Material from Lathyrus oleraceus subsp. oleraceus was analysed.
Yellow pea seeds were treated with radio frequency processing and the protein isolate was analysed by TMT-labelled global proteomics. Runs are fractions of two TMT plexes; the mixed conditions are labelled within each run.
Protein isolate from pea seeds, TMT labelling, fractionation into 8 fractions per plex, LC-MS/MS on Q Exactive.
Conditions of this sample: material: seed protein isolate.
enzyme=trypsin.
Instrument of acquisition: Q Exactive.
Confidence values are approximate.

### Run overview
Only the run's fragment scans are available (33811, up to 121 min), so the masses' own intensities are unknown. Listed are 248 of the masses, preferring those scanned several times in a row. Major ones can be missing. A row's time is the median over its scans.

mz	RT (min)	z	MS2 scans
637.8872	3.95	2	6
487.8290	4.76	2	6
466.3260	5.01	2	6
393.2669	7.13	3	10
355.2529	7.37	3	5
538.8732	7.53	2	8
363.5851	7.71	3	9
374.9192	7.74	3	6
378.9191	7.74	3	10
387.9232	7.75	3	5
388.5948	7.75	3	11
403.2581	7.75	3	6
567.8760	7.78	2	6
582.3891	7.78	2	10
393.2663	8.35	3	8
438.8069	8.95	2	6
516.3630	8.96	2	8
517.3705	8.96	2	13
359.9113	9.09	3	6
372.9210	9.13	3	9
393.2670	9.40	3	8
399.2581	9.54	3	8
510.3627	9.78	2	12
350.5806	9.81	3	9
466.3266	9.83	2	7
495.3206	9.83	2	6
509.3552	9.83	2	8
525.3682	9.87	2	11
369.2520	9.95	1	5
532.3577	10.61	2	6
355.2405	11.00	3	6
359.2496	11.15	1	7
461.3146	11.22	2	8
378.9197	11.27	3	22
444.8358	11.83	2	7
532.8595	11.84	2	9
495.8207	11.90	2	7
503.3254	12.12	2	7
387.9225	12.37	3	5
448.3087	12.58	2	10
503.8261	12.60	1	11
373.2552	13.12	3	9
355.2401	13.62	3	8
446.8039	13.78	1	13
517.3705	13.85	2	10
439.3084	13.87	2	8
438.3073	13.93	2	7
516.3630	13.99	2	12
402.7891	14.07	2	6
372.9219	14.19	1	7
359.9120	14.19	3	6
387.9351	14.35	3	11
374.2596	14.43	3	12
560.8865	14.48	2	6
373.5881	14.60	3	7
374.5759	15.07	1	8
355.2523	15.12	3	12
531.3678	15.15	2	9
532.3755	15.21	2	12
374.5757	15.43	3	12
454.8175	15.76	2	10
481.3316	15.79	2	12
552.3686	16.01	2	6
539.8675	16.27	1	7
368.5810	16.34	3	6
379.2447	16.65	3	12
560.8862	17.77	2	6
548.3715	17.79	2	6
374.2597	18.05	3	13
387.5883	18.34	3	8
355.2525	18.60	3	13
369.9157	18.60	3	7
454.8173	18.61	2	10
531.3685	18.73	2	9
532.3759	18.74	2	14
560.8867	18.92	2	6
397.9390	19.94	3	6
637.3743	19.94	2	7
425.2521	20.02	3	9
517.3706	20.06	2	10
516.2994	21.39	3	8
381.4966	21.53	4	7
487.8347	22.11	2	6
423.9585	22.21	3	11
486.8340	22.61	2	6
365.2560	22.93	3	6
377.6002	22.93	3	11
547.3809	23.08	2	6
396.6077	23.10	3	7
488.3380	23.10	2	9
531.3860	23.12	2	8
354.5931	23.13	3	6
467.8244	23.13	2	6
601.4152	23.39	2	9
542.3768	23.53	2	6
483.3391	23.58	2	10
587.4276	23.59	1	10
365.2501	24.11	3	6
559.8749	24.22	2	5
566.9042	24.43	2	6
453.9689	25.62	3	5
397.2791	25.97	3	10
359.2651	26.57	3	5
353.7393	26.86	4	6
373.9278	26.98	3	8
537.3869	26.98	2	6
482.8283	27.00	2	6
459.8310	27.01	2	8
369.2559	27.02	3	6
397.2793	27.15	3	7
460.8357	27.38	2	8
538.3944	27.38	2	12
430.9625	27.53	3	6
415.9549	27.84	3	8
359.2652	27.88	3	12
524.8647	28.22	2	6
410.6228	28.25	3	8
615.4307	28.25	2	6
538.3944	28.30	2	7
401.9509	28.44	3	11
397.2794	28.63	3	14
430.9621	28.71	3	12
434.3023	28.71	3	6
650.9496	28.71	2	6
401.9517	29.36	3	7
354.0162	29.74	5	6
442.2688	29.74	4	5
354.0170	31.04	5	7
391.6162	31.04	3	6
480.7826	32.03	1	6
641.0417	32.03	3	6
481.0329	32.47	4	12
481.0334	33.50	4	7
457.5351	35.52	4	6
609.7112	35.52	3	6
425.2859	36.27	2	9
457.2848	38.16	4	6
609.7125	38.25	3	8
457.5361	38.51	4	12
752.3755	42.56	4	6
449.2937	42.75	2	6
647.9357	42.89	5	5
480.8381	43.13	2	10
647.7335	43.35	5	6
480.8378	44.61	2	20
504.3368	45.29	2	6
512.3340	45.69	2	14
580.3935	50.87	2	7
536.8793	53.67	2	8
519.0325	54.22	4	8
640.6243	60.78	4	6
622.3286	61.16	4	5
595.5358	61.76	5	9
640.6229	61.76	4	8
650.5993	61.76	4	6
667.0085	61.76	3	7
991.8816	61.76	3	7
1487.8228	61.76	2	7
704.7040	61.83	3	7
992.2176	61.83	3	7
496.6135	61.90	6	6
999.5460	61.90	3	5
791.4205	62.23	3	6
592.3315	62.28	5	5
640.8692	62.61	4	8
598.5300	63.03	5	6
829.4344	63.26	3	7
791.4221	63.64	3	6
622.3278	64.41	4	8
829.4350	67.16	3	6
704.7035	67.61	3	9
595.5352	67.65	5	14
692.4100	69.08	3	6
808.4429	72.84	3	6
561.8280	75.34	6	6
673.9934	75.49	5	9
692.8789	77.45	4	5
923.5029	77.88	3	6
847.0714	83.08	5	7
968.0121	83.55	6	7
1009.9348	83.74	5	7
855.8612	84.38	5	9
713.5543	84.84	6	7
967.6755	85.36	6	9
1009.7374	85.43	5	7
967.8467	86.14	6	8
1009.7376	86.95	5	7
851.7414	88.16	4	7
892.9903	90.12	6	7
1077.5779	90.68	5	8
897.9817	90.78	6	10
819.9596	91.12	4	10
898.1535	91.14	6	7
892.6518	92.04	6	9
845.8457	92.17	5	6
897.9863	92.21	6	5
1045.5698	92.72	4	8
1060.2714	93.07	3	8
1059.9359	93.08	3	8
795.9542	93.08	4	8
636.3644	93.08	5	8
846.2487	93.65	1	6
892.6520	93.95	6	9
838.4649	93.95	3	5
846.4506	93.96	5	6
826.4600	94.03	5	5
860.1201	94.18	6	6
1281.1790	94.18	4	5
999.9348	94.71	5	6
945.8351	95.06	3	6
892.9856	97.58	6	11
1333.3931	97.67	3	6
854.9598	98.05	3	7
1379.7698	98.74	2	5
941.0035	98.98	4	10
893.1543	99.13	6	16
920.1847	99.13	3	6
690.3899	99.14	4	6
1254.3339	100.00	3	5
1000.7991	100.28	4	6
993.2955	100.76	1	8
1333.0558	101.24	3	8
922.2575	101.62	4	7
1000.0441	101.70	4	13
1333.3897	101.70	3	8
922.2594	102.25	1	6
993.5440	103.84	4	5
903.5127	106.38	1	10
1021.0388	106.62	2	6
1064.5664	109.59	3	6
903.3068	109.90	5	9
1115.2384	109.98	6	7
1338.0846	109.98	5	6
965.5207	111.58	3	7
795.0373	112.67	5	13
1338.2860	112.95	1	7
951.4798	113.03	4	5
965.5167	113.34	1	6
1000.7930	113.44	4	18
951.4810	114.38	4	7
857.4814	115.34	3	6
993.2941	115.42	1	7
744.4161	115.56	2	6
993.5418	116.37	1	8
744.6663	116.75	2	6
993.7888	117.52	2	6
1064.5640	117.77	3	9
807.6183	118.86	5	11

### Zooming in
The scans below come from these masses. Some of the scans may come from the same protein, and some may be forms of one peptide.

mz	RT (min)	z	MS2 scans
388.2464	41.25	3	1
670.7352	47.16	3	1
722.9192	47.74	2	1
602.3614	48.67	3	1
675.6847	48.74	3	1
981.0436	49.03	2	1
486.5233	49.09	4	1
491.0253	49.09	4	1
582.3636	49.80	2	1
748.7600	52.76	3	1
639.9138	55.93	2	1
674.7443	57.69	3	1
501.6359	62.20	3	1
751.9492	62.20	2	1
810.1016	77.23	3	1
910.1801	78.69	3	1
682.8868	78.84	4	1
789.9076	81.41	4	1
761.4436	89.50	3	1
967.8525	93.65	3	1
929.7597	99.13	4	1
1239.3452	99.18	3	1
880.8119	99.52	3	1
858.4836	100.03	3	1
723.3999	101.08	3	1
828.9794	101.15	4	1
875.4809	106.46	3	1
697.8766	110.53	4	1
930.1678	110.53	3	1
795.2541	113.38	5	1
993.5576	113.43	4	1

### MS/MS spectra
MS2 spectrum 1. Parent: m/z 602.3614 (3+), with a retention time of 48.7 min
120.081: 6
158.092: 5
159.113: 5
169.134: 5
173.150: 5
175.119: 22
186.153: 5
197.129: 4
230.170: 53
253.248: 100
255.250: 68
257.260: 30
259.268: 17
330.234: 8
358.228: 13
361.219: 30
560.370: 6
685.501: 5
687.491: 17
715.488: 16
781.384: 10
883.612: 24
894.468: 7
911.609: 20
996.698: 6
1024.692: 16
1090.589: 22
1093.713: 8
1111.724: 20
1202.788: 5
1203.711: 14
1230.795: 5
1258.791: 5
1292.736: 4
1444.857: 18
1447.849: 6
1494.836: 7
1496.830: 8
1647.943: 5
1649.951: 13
Ion assignments: 175.12 is y1; 361.22 is y3; 781.38 is y7; 894.47 is y8; 1090.59 is y10; 1447.85 is y11; 358.23 is b1; 715.49 is b2; 911.61 is b4; 1024.69 is b5; 1111.72 is b6; 1258.79 is b7; 1444.86 is b9; 158.09 is y1-NH3; 1093.71 is b6-H2O; 330.23 is a1; 687.49 is a2; 883.61 is a4; 996.70 is a5; 1230.80 is a7; 120.08 is immonium F; 230.17 is cleaved tag
Rank 1: [TMT6plex]-QK[TMT6plex]PVISFADSVR
Estimated confidence: 99%

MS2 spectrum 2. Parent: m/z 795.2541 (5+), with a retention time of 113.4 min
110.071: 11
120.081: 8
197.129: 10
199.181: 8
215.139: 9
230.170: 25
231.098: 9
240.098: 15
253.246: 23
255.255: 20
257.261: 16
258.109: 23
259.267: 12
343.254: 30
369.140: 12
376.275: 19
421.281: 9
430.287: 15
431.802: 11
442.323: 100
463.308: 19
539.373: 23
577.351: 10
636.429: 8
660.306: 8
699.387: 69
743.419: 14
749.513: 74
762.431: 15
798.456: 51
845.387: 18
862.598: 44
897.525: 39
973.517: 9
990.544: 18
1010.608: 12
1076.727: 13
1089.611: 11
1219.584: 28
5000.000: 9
Ion assignments: 376.28 is y1; 463.31 is y2; 577.35 is y3; 762.43 is y5; 990.54 is y7; 1089.61 is y8; 343.25 is b1; 442.32 is b2; 539.37 is b3; 636.43 is b4; 749.51 is b5; 862.60 is b6; 1076.73 is b8; 973.52 is y7-NH3; 197.13 is int VP; 215.14 is int IT; 231.10 is int TE; 240.10 is int EQ-H2O; 258.11 is int EQ; 421.28 is int PPLI; 110.07 is immonium H; 230.17 is cleaved tag
Rank 1: [TMT6plex]-LVPPLIITEQEIEQAADILSQTLHVLDANNSK[TMT6plex] selected as M+1
Estimated confidence: 85%

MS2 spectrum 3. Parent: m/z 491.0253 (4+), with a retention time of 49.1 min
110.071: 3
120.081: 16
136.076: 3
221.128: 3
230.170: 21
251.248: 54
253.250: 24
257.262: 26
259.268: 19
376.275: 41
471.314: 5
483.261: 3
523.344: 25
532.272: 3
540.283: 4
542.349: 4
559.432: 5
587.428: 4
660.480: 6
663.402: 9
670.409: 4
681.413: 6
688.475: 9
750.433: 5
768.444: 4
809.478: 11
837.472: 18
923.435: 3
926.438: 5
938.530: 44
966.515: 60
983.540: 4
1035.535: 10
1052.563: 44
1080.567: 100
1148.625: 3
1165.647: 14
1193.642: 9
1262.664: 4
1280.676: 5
Ion assignments: 376.28 is y1; 523.34 is y2; 681.41 is y4; 768.44 is y5; 587.43 is b1; 688.48 is b2; 837.47 is b3; 966.52 is b4; 1080.57 is b5; 1193.64 is b6; 1280.68 is b7; 663.40 is y4-H2O; 750.43 is y5-H2O; 532.27 is b5-NH3^2; 1262.66 is b7-H2O; 559.43 is a1; 660.48 is a2; 809.48 is a3; 1052.56 is a5; 1165.65 is a6; 120.08 is immonium F; 230.17 is cleaved tag
Rank 1: [+229.1629]-K[+229.1629]TC[+45.9877]ENLSGTFK[+229.1629]
Estimated confidence: 90%

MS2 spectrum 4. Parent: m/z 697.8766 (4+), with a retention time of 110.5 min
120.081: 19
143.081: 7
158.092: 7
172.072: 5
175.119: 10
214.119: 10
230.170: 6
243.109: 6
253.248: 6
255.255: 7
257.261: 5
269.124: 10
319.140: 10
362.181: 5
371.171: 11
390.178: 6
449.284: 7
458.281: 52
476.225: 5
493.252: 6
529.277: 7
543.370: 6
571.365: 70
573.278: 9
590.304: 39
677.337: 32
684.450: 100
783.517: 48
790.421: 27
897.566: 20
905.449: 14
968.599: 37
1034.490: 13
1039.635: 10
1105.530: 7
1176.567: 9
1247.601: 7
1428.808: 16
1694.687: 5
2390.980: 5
Ion assignments: 175.12 is y1; 493.25 is y4; 590.30 is y5; 677.34 is y6; 790.42 is y7; 905.45 is y8; 1034.49 is y9; 1105.53 is y10; 1176.57 is y11; 1247.60 is y12; 458.28 is b2; 571.37 is b3; 684.45 is b4; 783.52 is b5; 897.57 is b6; 968.60 is b7; 1039.64 is b8; 1428.81 is b12; 158.09 is y1-NH3; 362.18 is y3-NH3; 476.23 is y4-NH3; 573.28 is y5-NH3; 543.37 is a3; 143.08 is int AA; 172.07 is int GN; 214.12 is int VN; 243.11 is int AGN; 269.12 is int PNG; 319.14 is int GNF; 390.18 is int AGNF; 120.08 is immonium F; 230.17 is cleaved tag
Rank 1: [TMT6plex]-IDILVNAAAGNFLAAAEDLSPNGFR
Estimated confidence: 99%

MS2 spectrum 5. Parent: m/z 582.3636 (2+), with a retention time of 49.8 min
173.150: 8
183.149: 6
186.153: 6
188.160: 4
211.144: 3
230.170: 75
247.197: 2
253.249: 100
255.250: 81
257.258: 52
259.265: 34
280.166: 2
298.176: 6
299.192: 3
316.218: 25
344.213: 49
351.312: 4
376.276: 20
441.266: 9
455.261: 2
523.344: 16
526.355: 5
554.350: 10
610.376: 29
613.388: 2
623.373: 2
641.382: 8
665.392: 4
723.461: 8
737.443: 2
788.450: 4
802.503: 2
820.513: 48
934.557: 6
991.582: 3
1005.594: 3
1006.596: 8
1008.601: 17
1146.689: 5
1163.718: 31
Ion assignments: 376.28 is y1; 610.38 is y3; 723.46 is y4; 820.51 is y5; 344.21 is b2; 441.27 is b3; 554.35 is b4; 788.45 is b6; 316.22 is a2; 526.36 is a4; 1163.72 is precursor; 230.17 is cleaved tag
Rank 1: [TMT6plex]-GGPIAYK[TMT6plex]
Estimated confidence: 90%

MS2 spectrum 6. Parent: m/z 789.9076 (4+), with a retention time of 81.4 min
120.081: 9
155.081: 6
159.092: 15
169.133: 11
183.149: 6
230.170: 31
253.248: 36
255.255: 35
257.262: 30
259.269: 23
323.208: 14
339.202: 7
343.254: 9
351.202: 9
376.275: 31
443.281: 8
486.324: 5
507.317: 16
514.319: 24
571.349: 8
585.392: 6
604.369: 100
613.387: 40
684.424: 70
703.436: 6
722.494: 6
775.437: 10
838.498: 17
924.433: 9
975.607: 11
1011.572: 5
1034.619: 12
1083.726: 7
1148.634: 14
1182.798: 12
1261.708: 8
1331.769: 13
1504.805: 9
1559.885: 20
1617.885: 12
Ion assignments: 376.28 is y1; 1011.57 is y4; 1148.63 is y5; 1261.71 is y6; 1504.81 is y8; 1617.89 is y9; 343.25 is b1; 571.35 is b3; 775.44 is b5; 924.43 is b6; 120.08 is immonium F; 230.17 is cleaved tag
Rank 1: [+229.1629]-LPMFGC[+45.9877]VDSSQVINEIHEC[+45.9877]K[+229.1629]K[+229.1629]
Estimated confidence: 90%

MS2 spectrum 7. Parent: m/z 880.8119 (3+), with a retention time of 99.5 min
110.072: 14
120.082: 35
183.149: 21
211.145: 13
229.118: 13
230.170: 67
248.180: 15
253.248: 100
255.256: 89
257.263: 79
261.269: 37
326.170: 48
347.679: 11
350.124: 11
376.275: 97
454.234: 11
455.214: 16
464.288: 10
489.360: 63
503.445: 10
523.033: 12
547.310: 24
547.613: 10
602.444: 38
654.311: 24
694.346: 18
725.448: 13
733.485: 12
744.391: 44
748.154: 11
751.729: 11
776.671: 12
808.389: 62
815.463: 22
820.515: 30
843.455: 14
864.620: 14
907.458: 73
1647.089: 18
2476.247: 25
Ion assignments: 376.28 is y1; 489.36 is y2; 602.44 is y3; 733.49 is y4; 820.52 is y5; 547.31 is b3; 694.35 is b4; 808.39 is b5; 907.46 is b6; 744.39 is b5-CH4SO; 843.46 is b6-CH4SO; 326.17 is int PLD; 455.21 is int PLDE; 654.31 is int PLDEAQ; 120.08 is immonium F; 230.17 is cleaved tag
Rank 1: [TMT6plex]-MSVM[Oxidation]NVPLDEAQFISMLLK[TMT6plex]
Estimated confidence: 98%

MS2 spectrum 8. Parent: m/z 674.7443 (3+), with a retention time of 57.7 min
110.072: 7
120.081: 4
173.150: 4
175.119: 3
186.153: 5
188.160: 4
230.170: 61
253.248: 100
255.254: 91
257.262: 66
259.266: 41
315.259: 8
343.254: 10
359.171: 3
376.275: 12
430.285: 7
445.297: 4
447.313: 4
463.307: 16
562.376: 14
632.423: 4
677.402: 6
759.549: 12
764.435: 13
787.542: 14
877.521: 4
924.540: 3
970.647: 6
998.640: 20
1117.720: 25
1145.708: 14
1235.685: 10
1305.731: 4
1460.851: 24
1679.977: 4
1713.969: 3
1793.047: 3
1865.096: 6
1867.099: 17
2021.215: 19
Ion assignments: 376.28 is y1; 463.31 is y2; 562.38 is y3; 677.40 is y4; 764.44 is y5; 877.52 is y6; 1235.69 is y9; 1679.98 is y11; 343.25 is b1; 430.29 is b2; 787.54 is b3; 998.64 is b5; 1145.71 is b6; 1460.85 is b9; 445.30 is y2-H2O; 315.26 is a1; 759.55 is a3; 970.65 is a5; 1117.72 is a6; 359.17 is int PNF; 120.08 is immonium F; 230.17 is cleaved tag
Rank 1: [TMT6plex]-ISK[TMT6plex]PNFLSDVSK[TMT6plex]
Estimated confidence: 99%

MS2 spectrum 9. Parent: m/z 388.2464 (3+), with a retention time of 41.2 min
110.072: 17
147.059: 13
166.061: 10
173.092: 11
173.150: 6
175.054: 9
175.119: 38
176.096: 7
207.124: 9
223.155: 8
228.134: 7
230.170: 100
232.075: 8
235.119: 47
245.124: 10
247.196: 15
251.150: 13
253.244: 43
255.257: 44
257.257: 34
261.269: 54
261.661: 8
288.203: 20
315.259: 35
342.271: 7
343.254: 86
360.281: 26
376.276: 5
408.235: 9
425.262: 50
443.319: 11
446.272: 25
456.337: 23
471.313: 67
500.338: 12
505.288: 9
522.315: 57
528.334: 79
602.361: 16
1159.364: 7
Ion assignments: 175.12 is y1; 288.20 is y2; 425.26 is y3; 522.32 is y4; 261.66 is y4^2; 343.25 is b1; 471.31 is b2; 528.33 is b3; 408.24 is y3-NH3; 505.29 is y4-NH3; 315.26 is a1; 443.32 is a2; 500.34 is a3; 207.12 is int PH-CO; 223.16 is int HL-CO; 235.12 is int PH; 251.15 is int HL; 110.07 is immonium H; 230.17 is cleaved tag
Rank 1: [TMT6plex]-IQGIPHLR
Estimated confidence: 50%
Competing matches: [TMT6plex]-LQGLPHLR - 50%

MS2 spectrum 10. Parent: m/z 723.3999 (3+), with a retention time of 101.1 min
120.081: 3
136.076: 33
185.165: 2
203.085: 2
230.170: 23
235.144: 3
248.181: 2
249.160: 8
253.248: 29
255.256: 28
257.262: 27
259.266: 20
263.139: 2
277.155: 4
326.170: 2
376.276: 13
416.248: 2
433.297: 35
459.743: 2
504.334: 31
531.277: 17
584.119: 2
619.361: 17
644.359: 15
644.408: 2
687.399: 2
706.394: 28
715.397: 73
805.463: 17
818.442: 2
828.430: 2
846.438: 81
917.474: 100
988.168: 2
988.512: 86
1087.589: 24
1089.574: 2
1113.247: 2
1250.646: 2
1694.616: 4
Ion assignments: 376.28 is y1; 433.30 is y2; 504.33 is y3; 619.36 is y4; 706.39 is y5; 805.46 is y6; 416.25 is b1; 531.28 is b2; 644.36 is b3; 715.40 is b4; 846.44 is b5; 917.47 is b6; 988.51 is b7; 1087.59 is b8; 1250.65 is b9; 828.43 is b5-H2O; 687.40 is a4; 818.44 is a5; 203.09 is int AM; 235.14 is int VY-CO; 249.16 is int YL-CO; 263.14 is int VY; 277.16 is int YL; 136.08 is immonium Y; 230.17 is cleaved tag
Rank 1: [TMT6plex]-WDIAMAAVYLVSDAGK[TMT6plex]
Estimated confidence: 99%

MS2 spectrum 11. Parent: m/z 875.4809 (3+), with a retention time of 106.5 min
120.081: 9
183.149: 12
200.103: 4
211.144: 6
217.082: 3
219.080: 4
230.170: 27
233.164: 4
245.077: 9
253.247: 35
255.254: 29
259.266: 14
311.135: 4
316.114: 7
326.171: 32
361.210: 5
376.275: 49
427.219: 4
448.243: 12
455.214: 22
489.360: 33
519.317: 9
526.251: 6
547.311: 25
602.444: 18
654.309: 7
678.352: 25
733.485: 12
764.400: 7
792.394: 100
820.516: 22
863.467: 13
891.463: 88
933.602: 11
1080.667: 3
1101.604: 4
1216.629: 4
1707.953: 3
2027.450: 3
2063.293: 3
Relative to scan 7, this peptide measures about 15.99 Da lighter. Shared peaks include scan 7's b3, y1, y2, y3, y4 and y5. Moved by the same mass: that scan's b4 to 678.35, b5 to 792.39, b6 to 891.46.
Ion assignments: 376.28 is y1; 489.36 is y2; 602.44 is y3; 733.49 is y4; 820.52 is y5; 933.60 is y6; 1080.67 is y7; 361.21 is b1; 448.24 is b2; 547.31 is b3; 678.35 is b4; 792.39 is b5; 891.46 is b6; 1101.60 is b8; 1216.63 is b9; 519.32 is a3; 764.40 is a5; 863.47 is a6; 183.15 is int PL-CO; 200.10 is int AQ; 211.14 is int PL; 217.08 is int DE-CO; 219.08 is int SM; 245.08 is int DE; 316.11 is int DEA; 326.17 is int PLD; 455.21 is int PLDE; 526.25 is int PLDEA; 654.31 is int PLDEAQ; 120.08 is immonium F; 230.17 is cleaved tag
Rank 1: [TMT6plex]-MSVMNVPLDEAQFISMLLK[TMT6plex]
Estimated confidence: 99%

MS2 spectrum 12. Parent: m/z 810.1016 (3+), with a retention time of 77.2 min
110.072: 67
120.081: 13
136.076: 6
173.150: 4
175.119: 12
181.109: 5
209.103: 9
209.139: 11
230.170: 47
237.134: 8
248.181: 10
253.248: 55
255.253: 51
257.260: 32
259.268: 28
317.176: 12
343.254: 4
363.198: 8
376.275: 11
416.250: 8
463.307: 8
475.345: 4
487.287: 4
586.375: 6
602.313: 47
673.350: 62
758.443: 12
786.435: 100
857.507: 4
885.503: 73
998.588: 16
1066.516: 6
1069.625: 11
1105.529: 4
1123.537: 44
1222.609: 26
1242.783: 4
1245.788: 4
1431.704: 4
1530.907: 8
Ion assignments: 175.12 is y1; 363.20 is y3; 1066.52 is y9; 1123.54 is y10; 1222.61 is y11; 416.25 is b1; 487.29 is b2; 602.31 is b3; 673.35 is b4; 786.44 is b5; 885.50 is b6; 998.59 is b7; 1069.63 is b8; 1105.53 is y10-H2O; 758.44 is a5; 857.51 is a6; 181.11 is int AH-CO; 209.10 is int AH; 209.14 is int HV-CO; 237.13 is int HV; 110.07 is immonium H; 230.17 is cleaved tag
Rank 1: [TMT6plex]-WADALVIAHVGSTSLWESTR
Estimated confidence: 99%

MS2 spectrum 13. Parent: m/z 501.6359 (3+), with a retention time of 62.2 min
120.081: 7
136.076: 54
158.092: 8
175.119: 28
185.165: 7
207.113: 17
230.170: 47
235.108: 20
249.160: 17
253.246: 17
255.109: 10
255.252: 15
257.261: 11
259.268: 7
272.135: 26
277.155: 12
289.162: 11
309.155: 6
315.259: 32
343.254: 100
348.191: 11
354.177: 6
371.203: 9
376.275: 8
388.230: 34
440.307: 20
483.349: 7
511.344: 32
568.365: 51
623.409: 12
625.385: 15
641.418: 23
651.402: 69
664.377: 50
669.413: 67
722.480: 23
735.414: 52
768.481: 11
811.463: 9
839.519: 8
Ion assignments: 175.12 is y1; 289.16 is y2; 388.23 is y3; 664.38 is y5; 735.41 is y6; 343.25 is b1; 440.31 is b2; 511.34 is b3; 568.37 is b4; 669.41 is b5; 768.48 is b6; 839.52 is b7; 158.09 is y1-NH3; 272.14 is y2-NH3; 371.20 is y3-NH3; 651.40 is b5-H2O; 315.26 is a1; 483.35 is a3; 641.42 is a5; 207.11 is int AY-CO; 235.11 is int AY; 249.16 is int YL-CO; 277.16 is int YL; 348.19 is int AYL; 136.08 is immonium Y; 230.17 is cleaved tag
Rank 1: [TMT6plex]-LPAGTVAYLVNR
Estimated confidence: 75%

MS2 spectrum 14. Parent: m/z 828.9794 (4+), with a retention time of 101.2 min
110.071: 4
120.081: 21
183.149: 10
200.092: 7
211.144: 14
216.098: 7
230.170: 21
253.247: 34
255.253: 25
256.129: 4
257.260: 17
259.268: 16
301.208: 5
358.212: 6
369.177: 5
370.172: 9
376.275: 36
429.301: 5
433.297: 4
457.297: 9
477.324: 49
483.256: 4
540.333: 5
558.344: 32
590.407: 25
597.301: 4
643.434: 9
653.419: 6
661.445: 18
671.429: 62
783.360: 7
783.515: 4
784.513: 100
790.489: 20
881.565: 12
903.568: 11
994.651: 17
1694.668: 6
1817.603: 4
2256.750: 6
Ion assignments: no assignments
Rank 1: no reliable match

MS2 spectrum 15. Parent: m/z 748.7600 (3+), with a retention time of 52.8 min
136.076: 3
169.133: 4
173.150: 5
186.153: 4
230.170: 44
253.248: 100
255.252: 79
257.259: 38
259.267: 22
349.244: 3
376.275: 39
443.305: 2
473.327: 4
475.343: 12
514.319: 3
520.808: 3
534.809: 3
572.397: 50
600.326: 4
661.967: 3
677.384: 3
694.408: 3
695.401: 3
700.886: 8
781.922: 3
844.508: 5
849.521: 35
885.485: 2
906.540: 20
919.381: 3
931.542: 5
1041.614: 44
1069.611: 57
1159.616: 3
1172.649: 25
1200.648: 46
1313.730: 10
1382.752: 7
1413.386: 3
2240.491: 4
Ion assignments: 376.28 is y1; 475.34 is y2; 572.40 is y3; 844.51 is y6; 931.54 is y7; 849.52 is b3; 906.54 is b4; 1069.61 is b5; 1200.65 is b6; 1313.73 is b7; 700.89 is b8^2; 1382.75 is b8-H2O; 349.24 is a1; 1041.61 is a5; 1172.65 is a6; 136.08 is immonium Y; 230.17 is cleaved tag
Rank 1: [TMT6plex]-FK[TMT6plex]DGYMISSGQPVK[TMT6plex]
Estimated confidence: 99%

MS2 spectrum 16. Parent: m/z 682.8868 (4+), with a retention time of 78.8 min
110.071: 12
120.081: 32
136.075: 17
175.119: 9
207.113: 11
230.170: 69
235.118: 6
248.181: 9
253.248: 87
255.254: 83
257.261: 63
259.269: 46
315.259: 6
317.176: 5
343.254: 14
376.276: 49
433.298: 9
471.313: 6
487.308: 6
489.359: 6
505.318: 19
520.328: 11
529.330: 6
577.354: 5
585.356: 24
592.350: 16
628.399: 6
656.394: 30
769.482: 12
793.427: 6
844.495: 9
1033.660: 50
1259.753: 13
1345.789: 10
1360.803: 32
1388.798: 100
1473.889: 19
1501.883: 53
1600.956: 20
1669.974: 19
Ion assignments: 376.28 is y1; 505.32 is y2; 592.35 is y3; 793.43 is y5; 343.25 is b1; 529.33 is b2; 1033.66 is b4; 1259.75 is b6; 1388.80 is b7; 1501.88 is b8; 1600.96 is b9; 844.50 is b10^2; 487.31 is y2-H2O; 1669.97 is b10-H2O; 315.26 is a1; 1360.80 is a7; 1473.89 is a8; 120.08 is immonium F; 230.17 is cleaved tag
Rank 1: [TMT6plex]-LWFK[TMT6plex]PEELVSFTSNSEK[TMT6plex]
Estimated confidence: 99%

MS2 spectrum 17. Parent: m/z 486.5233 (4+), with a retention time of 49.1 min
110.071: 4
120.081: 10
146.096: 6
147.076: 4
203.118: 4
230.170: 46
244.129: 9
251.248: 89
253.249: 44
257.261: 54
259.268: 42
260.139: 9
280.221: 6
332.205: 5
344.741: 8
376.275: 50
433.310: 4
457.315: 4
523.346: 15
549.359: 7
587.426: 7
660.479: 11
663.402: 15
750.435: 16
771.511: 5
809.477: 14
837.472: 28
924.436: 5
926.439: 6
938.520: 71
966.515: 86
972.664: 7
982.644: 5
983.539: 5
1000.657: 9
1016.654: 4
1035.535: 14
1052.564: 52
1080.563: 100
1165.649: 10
Ion assignments: 376.28 is y1; 523.35 is y2; 663.40 is y4; 332.21 is y4^2; 750.44 is y5; 587.43 is b1; 344.74 is b2^2; 837.47 is b3; 966.52 is b4; 1080.56 is b5; 660.48 is a2; 809.48 is a3; 938.52 is a4; 1052.56 is a5; 120.08 is immonium F; 230.17 is cleaved tag
Rank 1: [+229.1629]-K[+229.1629]TC[+45.9877]ENLSGT[-18.0106]FK[+229.1629]
Estimated confidence: 35%

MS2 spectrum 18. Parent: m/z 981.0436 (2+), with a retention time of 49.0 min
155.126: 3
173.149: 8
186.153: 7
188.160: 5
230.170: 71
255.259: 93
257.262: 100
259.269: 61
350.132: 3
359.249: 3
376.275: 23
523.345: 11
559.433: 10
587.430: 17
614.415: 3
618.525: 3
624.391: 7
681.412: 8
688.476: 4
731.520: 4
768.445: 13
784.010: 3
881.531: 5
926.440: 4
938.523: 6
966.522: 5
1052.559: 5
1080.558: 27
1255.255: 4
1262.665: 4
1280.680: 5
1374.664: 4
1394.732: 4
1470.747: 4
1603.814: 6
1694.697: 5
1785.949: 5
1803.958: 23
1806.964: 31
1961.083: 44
The same neutral mass as scan 3, in a different charge state and at about the same time. The peaks in common include scan 3's b2, b4, b5, b7, y1, y2, y4 and y5.
Ion assignments: 376.28 is y1; 523.35 is y2; 624.39 is y3; 681.41 is y4; 768.45 is y5; 881.53 is y6; 1374.66 is y10; 587.43 is b1; 688.48 is b2; 966.52 is b4; 1080.56 is b5; 1280.68 is b7; 359.25 is y1-NH3; 1262.67 is b7-H2O; 559.43 is a1; 938.52 is a4; 1052.56 is a5; 1961.08 is precursor; 230.17 is cleaved tag
Rank 1: [+229.1629]-K[+229.1629]TC[+45.9877]ENLSGTFK[+229.1629]
Estimated confidence: 90%

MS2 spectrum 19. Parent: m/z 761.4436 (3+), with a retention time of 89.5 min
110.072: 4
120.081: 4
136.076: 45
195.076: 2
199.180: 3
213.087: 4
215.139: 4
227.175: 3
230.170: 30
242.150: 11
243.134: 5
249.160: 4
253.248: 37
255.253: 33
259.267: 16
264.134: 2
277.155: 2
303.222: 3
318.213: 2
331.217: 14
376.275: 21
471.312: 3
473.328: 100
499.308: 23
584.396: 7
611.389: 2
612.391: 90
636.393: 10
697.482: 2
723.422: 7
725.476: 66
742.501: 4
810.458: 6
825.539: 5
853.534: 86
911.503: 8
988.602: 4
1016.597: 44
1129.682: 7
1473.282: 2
Ion assignments: 376.28 is y1; 473.33 is y2; 636.39 is y3; 723.42 is y4; 810.46 is y5; 911.50 is y6; 331.22 is b1; 499.31 is b3; 612.39 is b4; 725.48 is b5; 853.53 is b6; 1016.60 is b7; 1129.68 is b8; 303.22 is a1; 471.31 is a3; 584.40 is a4; 697.48 is a5; 825.54 is a6; 988.60 is a7; 199.18 is int LL-CO; 215.14 is int LE-CO; 227.18 is int LL; 242.15 is int LQ; 243.13 is int LE; 249.16 is int YI-CO; 277.16 is int YI; 136.08 is immonium Y; 230.17 is cleaved tag
Rank 1: [TMT6plex]-TPALLQYILETSSYPK[TMT6plex]
Estimated confidence: 99%

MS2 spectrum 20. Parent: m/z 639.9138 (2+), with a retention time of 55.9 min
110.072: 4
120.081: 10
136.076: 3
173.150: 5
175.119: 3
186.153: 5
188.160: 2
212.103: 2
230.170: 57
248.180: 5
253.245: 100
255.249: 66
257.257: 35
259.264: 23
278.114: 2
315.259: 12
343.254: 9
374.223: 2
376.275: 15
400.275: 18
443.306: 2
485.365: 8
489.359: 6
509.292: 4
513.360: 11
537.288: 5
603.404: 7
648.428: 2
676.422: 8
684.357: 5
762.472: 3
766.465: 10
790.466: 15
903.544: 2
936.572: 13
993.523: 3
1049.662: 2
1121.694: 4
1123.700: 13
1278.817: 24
Ion assignments: 376.28 is y1; 489.36 is y2; 603.40 is y3; 766.47 is y4; 936.57 is y6; 343.25 is b1; 400.28 is b2; 513.36 is b3; 676.42 is b4; 790.47 is b5; 903.54 is b6; 315.26 is a1; 485.37 is a3; 648.43 is a4; 762.47 is a5; 1278.82 is precursor; 136.08 is immonium Y; 230.17 is cleaved tag
Rank 1: [TMT6plex]-IGIYNIK[TMT6plex]
Estimated confidence: 99%

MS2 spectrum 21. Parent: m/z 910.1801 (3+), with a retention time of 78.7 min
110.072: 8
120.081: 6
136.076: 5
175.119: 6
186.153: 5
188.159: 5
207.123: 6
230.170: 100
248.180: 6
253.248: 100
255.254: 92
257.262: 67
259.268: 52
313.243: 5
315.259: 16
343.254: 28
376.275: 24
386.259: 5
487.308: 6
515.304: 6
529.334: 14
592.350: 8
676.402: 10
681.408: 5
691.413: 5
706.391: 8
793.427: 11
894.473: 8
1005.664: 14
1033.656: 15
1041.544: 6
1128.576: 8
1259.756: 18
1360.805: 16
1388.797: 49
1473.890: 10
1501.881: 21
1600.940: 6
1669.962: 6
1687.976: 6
The same neutral mass as scan 16, in a different charge state and at about the same time. The peaks in common include scan 16's b4, b6, b7, b8, b9, y1, y3 and y5.
Ion assignments: 376.28 is y1; 592.35 is y3; 706.39 is y4; 793.43 is y5; 894.47 is y6; 1041.54 is y7; 1128.58 is y8; 343.25 is b1; 529.33 is b2; 676.40 is b3; 1033.66 is b4; 1259.76 is b6; 1388.80 is b7; 1501.88 is b8; 1600.94 is b9; 1687.98 is b10; 487.31 is y2-H2O; 1669.96 is b10-H2O; 315.26 is a1; 1005.66 is a4; 1360.81 is a7; 1473.89 is a8; 691.41 is int WFK[TMT6plex]; 120.08 is immonium F; 230.17 is cleaved tag
Rank 1: [TMT6plex]-LWFK[TMT6plex]PEELVSFTSNSEK[TMT6plex]
Estimated confidence: 99%

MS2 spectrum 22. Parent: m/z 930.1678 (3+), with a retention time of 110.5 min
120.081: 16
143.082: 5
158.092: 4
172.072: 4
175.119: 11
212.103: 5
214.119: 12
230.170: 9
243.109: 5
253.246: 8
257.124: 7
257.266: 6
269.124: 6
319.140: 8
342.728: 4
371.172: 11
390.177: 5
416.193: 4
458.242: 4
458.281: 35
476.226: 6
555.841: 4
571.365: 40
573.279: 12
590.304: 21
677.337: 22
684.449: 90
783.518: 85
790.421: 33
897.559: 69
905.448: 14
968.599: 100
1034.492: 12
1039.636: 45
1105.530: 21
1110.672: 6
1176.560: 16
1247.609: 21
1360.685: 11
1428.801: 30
Same neutral mass as scan 4, at another charge and at about the same time. The peaks in common include that scan's y5, y6, y7, y8, y9, y10, y11 and y12.
Ion assignments: 175.12 is y1; 590.30 is y5; 677.34 is y6; 790.42 is y7; 905.45 is y8; 1034.49 is y9; 1105.53 is y10; 1176.56 is y11; 1247.61 is y12; 1360.69 is y13; 458.28 is b2; 571.37 is b3; 684.45 is b4; 783.52 is b5; 897.56 is b6; 968.60 is b7; 1039.64 is b8; 1110.67 is b9; 1428.80 is b12; 158.09 is y1-NH3; 476.23 is y4-NH3; 573.28 is y5-NH3; 143.08 is int AA; 172.07 is int GN; 212.10 is int PN; 214.12 is int VN; 243.11 is int AGN; 257.12 is int NAA; 269.12 is int PNG; 319.14 is int GNF; 390.18 is int AGNF; 416.19 is int PNGF; 120.08 is immonium F; 230.17 is cleaved tag
Rank 1: [TMT6plex]-IDILVNAAAGNFLAAAEDLSPNGFR
Estimated confidence: 99%

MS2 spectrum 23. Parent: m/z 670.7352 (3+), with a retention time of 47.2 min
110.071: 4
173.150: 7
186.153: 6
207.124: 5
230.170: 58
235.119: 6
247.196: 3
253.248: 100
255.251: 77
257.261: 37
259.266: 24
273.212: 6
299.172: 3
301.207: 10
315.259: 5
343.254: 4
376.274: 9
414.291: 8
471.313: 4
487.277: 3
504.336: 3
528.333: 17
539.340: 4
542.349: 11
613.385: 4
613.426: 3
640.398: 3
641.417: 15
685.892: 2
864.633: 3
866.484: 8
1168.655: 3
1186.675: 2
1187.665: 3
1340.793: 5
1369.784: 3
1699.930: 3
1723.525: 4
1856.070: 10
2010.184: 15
Ion assignments: 376.27 is y1; 539.34 is y2; 866.48 is y5; 1369.78 is y9; 343.25 is b1; 471.31 is b2; 528.33 is b3; 641.42 is b4; 315.26 is a1; 613.43 is a4; 2010.18 is precursor; 110.07 is immonium H; 230.17 is cleaved tag
Rank 1: [TMT6plex]-IQGIPHLRPTEYK[TMT6plex]
Estimated confidence: 90%

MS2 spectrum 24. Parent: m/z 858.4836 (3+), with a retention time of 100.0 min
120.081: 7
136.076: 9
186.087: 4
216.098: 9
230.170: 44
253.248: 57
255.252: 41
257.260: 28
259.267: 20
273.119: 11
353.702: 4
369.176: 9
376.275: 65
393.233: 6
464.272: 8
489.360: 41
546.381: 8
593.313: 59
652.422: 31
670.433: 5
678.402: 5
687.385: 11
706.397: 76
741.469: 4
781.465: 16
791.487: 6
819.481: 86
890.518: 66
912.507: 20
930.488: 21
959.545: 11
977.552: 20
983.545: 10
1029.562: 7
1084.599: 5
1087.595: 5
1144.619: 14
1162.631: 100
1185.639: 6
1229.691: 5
Ion assignments: 376.28 is y1; 489.36 is y2; 652.42 is y3; 781.47 is y4; 912.51 is y5; 983.55 is y6; 1084.60 is y7; 1185.64 is y8; 393.23 is b1; 464.27 is b2; 593.31 is b3; 706.40 is b4; 819.48 is b5; 890.52 is b6; 977.55 is b7; 1162.63 is b9; 959.55 is b7-H2O; 1087.60 is b8-H2O; 1144.62 is b9-H2O; 678.40 is a4; 791.49 is a5; 186.09 is int QG; 216.10 is int SQ; 273.12 is int SQG; 136.08 is immonium Y; 230.17 is cleaved tag
Rank 1: [TMT6plex]-YAEILASQGLLTTAMEYLK[TMT6plex]
Estimated confidence: 99%

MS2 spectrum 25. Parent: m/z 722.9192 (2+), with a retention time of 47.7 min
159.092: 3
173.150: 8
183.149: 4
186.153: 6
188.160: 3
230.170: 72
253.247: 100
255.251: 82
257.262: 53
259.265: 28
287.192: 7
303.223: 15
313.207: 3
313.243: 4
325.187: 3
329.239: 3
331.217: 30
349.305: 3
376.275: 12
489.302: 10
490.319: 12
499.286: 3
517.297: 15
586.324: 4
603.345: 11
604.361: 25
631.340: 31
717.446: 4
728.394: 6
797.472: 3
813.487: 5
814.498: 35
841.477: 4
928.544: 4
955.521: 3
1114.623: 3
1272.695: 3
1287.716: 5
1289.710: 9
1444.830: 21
Ion assignments: 376.28 is y1; 490.32 is y2; 604.36 is y3; 717.45 is y4; 814.50 is y5; 928.54 is y6; 1114.62 is y7; 331.22 is b1; 517.30 is b2; 631.34 is b3; 728.39 is b4; 841.48 is b5; 955.52 is b6; 797.47 is y5-NH3; 499.29 is b2-H2O; 303.22 is a1; 489.30 is a2; 603.35 is a3; 813.49 is a5; 1444.83 is precursor; 325.19 is int NPI; 159.09 is immonium W; 230.17 is cleaved tag
Rank 1: [TMT6plex]-TWNPINNK[TMT6plex]
Estimated confidence: 99%

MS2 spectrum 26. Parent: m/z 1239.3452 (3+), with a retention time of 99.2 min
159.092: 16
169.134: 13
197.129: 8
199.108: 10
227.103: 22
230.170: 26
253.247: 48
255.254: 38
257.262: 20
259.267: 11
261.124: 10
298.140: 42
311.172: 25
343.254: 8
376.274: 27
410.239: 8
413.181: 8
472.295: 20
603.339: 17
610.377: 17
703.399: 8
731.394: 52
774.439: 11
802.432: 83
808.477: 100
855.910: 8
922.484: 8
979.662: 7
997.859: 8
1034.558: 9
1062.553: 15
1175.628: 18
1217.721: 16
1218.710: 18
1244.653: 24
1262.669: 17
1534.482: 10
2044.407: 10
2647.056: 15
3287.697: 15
Ion assignments: 376.27 is y1; 610.38 is y3; 808.48 is y5; 1217.72 is y9; 343.25 is b1; 472.30 is b2; 603.34 is b3; 731.39 is b4; 802.43 is b5; 1062.55 is b7; 1175.63 is b8; 1262.67 is b9; 1244.65 is b9-H2O; 703.40 is a4; 774.44 is a5; 1034.56 is a7; 169.13 is int PV-CO; 197.13 is int PV; 199.11 is int PT; 227.10 is int PE; 261.12 is int PY; 298.14 is int PEA; 311.17 is int PVN; 410.24 is int PVNV; 413.18 is int WPE; 159.09 is immonium W; 230.17 is cleaved tag
Rank 1: [TMT6plex]-LEMQAPYISIWPEALSIQAQPVNVPTSFK[TMT6plex]
Estimated confidence: 90%

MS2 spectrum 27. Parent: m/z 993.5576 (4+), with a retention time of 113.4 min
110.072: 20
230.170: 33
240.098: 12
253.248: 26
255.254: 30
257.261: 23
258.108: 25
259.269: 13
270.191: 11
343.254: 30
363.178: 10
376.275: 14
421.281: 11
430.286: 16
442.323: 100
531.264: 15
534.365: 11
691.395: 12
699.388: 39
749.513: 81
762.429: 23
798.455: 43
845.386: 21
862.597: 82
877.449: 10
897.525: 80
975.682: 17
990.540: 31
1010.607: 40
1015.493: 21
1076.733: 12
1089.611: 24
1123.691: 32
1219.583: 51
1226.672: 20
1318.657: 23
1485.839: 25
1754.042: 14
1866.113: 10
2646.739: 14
Ion assignments: 376.28 is y1; 691.40 is y4; 762.43 is y5; 990.54 is y7; 1089.61 is y8; 1226.67 is y9; 343.25 is b1; 442.32 is b2; 749.51 is b5; 862.60 is b6; 975.68 is b7; 1076.73 is b8; 240.10 is int EQ-H2O; 258.11 is int EQ; 421.28 is int PPLI; 534.37 is int PPLII; 110.07 is immonium H; 230.17 is cleaved tag
Rank 1: [TMT6plex]-LVPPLIITEQEIEQAADILSQTLHVLDANNSK[TMT6plex]
Estimated confidence: 90%
Another precursor seems to contribute: [TMT6plex]-LSPGDVVIIPAGHPVAISASSNLNLVGFGINAENNQR [z=4] - 430.29 is b2; 531.26 is y4; 699.39 is b5; 798.46 is b6; 845.39 is y7; 897.53 is b7; 1010.61 is b8; 1015.49 is y9; 1123.69 is b9; 1219.58 is y11; 1318.66 is y12; 1866.11 is b17

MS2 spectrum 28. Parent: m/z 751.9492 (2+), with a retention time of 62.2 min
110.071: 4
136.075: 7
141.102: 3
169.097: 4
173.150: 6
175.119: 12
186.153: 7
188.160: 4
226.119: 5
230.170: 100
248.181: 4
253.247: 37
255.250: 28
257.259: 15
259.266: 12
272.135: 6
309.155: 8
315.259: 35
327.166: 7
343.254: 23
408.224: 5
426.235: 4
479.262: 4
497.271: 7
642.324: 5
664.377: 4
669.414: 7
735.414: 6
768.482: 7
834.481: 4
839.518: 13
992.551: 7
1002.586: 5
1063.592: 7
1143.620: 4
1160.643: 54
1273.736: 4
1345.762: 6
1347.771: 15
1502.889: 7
Ion assignments: 175.12 is y1; 664.38 is y5; 735.41 is y6; 834.48 is y7; 992.55 is y9; 1063.59 is y10; 1160.64 is y11; 343.25 is b1; 669.41 is b5; 768.48 is b6; 839.52 is b7; 1002.59 is b8; 272.14 is y2-NH3; 1143.62 is y11-NH3; 315.26 is a1; 1502.89 is precursor; 141.10 is int PA-CO; 169.10 is int PA; 226.12 is int PAG; 327.17 is int PAGT; 426.24 is int PAGTV; 497.27 is int PAGTVA; 136.08 is immonium Y; 230.17 is cleaved tag
Rank 1: [TMT6plex]-LPAGTVAYLVNR
Estimated confidence: 75%

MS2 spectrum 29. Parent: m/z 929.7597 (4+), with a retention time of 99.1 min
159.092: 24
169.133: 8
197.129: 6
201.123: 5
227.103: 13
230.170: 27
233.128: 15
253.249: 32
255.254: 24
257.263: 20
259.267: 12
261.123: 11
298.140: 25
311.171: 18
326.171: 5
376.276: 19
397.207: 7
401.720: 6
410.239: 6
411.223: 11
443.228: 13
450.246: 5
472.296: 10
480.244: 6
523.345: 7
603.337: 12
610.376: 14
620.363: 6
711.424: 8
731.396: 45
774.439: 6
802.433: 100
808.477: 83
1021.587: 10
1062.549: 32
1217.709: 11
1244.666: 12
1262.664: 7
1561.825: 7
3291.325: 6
Same neutral mass as scan 26, in a different charge state and at about the same time. The peaks in common include that scan's b4, b5, b7, b9, y1, y3, y5 and y9.
Ion assignments: 376.28 is y1; 523.35 is y2; 610.38 is y3; 711.42 is y4; 808.48 is y5; 1021.59 is y7; 1217.71 is y9; 472.30 is b2; 603.34 is b3; 731.40 is b4; 802.43 is b5; 1062.55 is b7; 1262.66 is b9; 1561.83 is b11; 774.44 is a5; 169.13 is int PV-CO; 197.13 is int PV; 201.12 is int IS; 227.10 is int PE; 233.13 is int PY-CO; 261.12 is int PY; 298.14 is int PEA; 311.17 is int PVN; 410.24 is int PVNV; 411.22 is int PEAL; 159.09 is immonium W; 230.17 is cleaved tag
Rank 1: [TMT6plex]-LEMQAPYISIWPEALSIQAQPVNVPTSFK[TMT6plex]
Estimated confidence: 99%

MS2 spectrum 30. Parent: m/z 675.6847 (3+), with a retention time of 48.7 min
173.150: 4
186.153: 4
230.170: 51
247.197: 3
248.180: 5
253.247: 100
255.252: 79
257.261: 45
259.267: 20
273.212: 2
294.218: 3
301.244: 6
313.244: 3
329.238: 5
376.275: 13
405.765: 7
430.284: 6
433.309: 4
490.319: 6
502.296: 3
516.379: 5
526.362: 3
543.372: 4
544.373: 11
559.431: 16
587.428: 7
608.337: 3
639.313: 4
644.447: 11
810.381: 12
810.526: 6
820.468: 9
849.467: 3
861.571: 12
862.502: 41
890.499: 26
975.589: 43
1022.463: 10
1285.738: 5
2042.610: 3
Ion assignments: 376.28 is y1; 490.32 is y2; 639.31 is y3; 810.38 is y5; 1022.46 is y7; 587.43 is b1; 294.22 is b1^2; 644.45 is b2; 890.50 is b4; 502.30 is b5^2; 608.34 is b7^2; 559.43 is a1; 862.50 is a4; 230.17 is cleaved tag
Rank 1: [+229.1629]-K[+229.1629]GPC[+45.9877]IPDGNC[+45.9877]NK[+229.1629]
Estimated confidence: 90%

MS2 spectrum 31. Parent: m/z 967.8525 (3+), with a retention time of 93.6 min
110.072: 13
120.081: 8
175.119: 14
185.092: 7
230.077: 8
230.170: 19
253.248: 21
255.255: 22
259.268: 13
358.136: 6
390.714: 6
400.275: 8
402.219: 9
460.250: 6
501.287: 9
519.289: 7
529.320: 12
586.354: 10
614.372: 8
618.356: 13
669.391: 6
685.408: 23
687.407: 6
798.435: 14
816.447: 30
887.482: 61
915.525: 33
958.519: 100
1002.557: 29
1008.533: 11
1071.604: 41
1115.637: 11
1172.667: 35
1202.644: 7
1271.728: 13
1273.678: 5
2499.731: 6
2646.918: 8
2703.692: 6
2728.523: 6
Ion assignments: 175.12 is y1; 519.29 is y5; 618.36 is y6; 915.53 is y9; 1002.56 is y10; 1115.64 is y11; 1172.67 is y12; 1271.73 is y13; 400.28 is b2; 586.35 is b3; 687.41 is b4; 816.45 is b5; 887.48 is b6; 958.52 is b7; 1071.60 is b8; 1202.64 is b9; 1273.68 is b10; 669.39 is b4-H2O; 798.44 is b5-H2O; 185.09 is int SP; 230.08 is int ND; 358.14 is int GAND; 230.17 is cleaved tag
Rank 1: [TMT6plex]-LGWTEAALMAGANDVGLSPSIVGSLSR
Estimated confidence: 99%

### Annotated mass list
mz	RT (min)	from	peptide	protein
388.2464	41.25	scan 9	[TMT6plex]-IQGIPHLR (I or L uncertain)	RPL34
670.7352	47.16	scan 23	[TMT6plex]-IQGIPHLRPTEYK[TMT6plex]	RPL34
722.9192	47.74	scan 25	[TMT6plex]-TWNPINNK[TMT6plex]	Ribulose bisphosphate carboxylase small subunit (A0A9D4X7I8)
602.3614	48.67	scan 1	[TMT6plex]-QK[TMT6plex]PVISFADSVR	Protein transport protein Sec31B (A0A9D4ZXQ5)
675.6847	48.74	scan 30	[+229.1629]-K[+229.1629]GPC[+45.9877]IPDGNC[+45.9877]NK[+229.1629]	Defensin-2 (P81930)
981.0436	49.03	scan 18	[+229.1629]-K[+229.1629]TC[+45.9877]ENLSGTFK[+229.1629]	Defensin-2 (P81930)
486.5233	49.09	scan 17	[+229.1629]-K[+229.1629]TC[+45.9877]ENLSGT[-18.0106]FK[+229.1629] (only a guess)	Defensin-2 (P81930), if the peptide is right
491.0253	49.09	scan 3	[+229.1629]-K[+229.1629]TC[+45.9877]ENLSGTFK[+229.1629]	Defensin-2 (P81930)
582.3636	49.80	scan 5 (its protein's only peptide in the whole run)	[TMT6plex]-GGPIAYK[TMT6plex]	Tf2-1-like SH3-like domain-containing protein (A0A9D5BEV7) (rests on one peptide)
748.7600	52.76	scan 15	[TMT6plex]-FK[TMT6plex]DGYMISSGQPVK[TMT6plex]	40S ribosomal protein S3-3 (A0A9D4WHC3)
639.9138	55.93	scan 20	[TMT6plex]-IGIYNIK[TMT6plex]	Protein transport protein Sec31B (A0A9D4ZXQ5)
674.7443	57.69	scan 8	[TMT6plex]-ISK[TMT6plex]PNFLSDVSK[TMT6plex]	acetylornithine transaminase (A0A9D5B529)
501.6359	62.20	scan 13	[TMT6plex]-LPAGTVAYLVNR (uncertain)	-
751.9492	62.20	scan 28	[TMT6plex]-LPAGTVAYLVNR (uncertain)	-
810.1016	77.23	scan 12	[TMT6plex]-WADALVIAHVGSTSLWESTR	Protein transport protein Sec31B (A0A9D4ZXQ5)
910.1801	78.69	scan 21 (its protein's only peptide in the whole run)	[TMT6plex]-LWFK[TMT6plex]PEELVSFTSNSEK[TMT6plex]	ndpk (rests on one peptide)
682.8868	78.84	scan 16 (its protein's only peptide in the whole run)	[TMT6plex]-LWFK[TMT6plex]PEELVSFTSNSEK[TMT6plex]	ndpk (rests on one peptide)
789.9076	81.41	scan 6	[+229.1629]-LPMFGC[+45.9877]VDSSQVINEIHEC[+45.9877]K[+229.1629]K[+229.1629]	Ribulose bisphosphate carboxylase small subunit (A0A9D4X7I8)
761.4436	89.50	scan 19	[TMT6plex]-TPALLQYILETSSYPK[TMT6plex]	Caffeoyl-CoA O-methyltransferase (A0A9D4VLF8)
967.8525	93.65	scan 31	[TMT6plex]-LGWTEAALMAGANDVGLSPSIVGSLSR	Ubiquinone biosynthesis protein (A0A9D4X631)
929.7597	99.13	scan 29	[TMT6plex]-LEMQAPYISIWPEALSIQAQPVNVPTSFK[TMT6plex]	Ubiquinone biosynthesis protein (A0A9D4X631)
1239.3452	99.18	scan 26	[TMT6plex]-LEMQAPYISIWPEALSIQAQPVNVPTSFK[TMT6plex]	Ubiquinone biosynthesis protein (A0A9D4X631)
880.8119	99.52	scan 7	[TMT6plex]-MSVM[Oxidation]NVPLDEAQFISMLLK[TMT6plex]	Caffeoyl-CoA O-methyltransferase (A0A9D4VLF8)
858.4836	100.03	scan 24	[TMT6plex]-YAEILASQGLLTTAMEYLK[TMT6plex]	Protein transport protein Sec31B (A0A9D4ZXQ5)
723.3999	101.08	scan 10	[TMT6plex]-WDIAMAAVYLVSDAGK[TMT6plex]	2,4-dienoyl-CoA reductase [(3E)-enoyl-CoA-producing] (A0A9D5AV80)
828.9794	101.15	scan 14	unassigned	-
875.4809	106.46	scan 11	[TMT6plex]-MSVMNVPLDEAQFISMLLK[TMT6plex]	Caffeoyl-CoA O-methyltransferase (A0A9D4VLF8)
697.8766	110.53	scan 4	[TMT6plex]-IDILVNAAAGNFLAAAEDLSPNGFR	2,4-dienoyl-CoA reductase [(3E)-enoyl-CoA-producing] (A0A9D5AV80)
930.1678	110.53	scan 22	[TMT6plex]-IDILVNAAAGNFLAAAEDLSPNGFR	2,4-dienoyl-CoA reductase [(3E)-enoyl-CoA-producing] (A0A9D5AV80)
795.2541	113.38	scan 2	[TMT6plex]-LVPPLIITEQEIEQAADILSQTLHVLDANNSK[TMT6plex] selected as M+1	acetylornithine transaminase (A0A9D5B529)
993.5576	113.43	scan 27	[TMT6plex]-LVPPLIITEQEIEQAADILSQTLHVLDANNSK[TMT6plex]	acetylornithine transaminase (A0A9D5B529)

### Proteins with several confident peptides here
- Scans 1, 12, 20 and 24: 4 peptides of Protein transport protein Sec31B (KIW84_075147, A0A9D4ZXQ5). These scans cover residues 205-216, 331-337, 583-602 and 737-755 of its 1120 residues.
- Scans 2, 8 and 27: 2 peptides of acetylornithine transaminase (KIW84_034826, A0A9D5B529). These scans cover residues 365-376 and 438-469 of its 469 residues.
- Scans 3, 18 and 30: 2 peptides of Defensin-2 (P81930). These scans cover residues 1-22 of its 47 residues. Scan 17 may belong here too.
- Scans 4, 10 and 22: 2 peptides of 2,4-dienoyl-CoA reductase [(3E)-enoyl-CoA-producing] (KIW84_044281, A0A9D5AV80). These scans cover residues 90-114 and 233-248 of its 297 residues.
- Scans 6 and 25: 2 peptides of Ribulose bisphosphate carboxylase small subunit (KIW84_040443, A0A9D4X7I8). These scans cover residues 69-76 and 137-157 of its 189 residues.
- Scans 7, 11 and 19: 2 peptides of Caffeoyl-CoA O-methyltransferase (KIW84_072428, A0A9D4VLF8). These scans cover residues 8-23 and 42-60 of its 229 residues.
- Scans 9 and 23: 2 peptides of Large ribosomal subunit protein eL34 (RPL34, P40590). These scans cover residues 51-63 of its 120 residues.
- Scans 26, 29 and 31: 2 peptides of Ubiquinone biosynthesis protein (KIW84_040665, A0A9D4X631). These scans cover residues 109-135 and 179-207 of its 304 residues.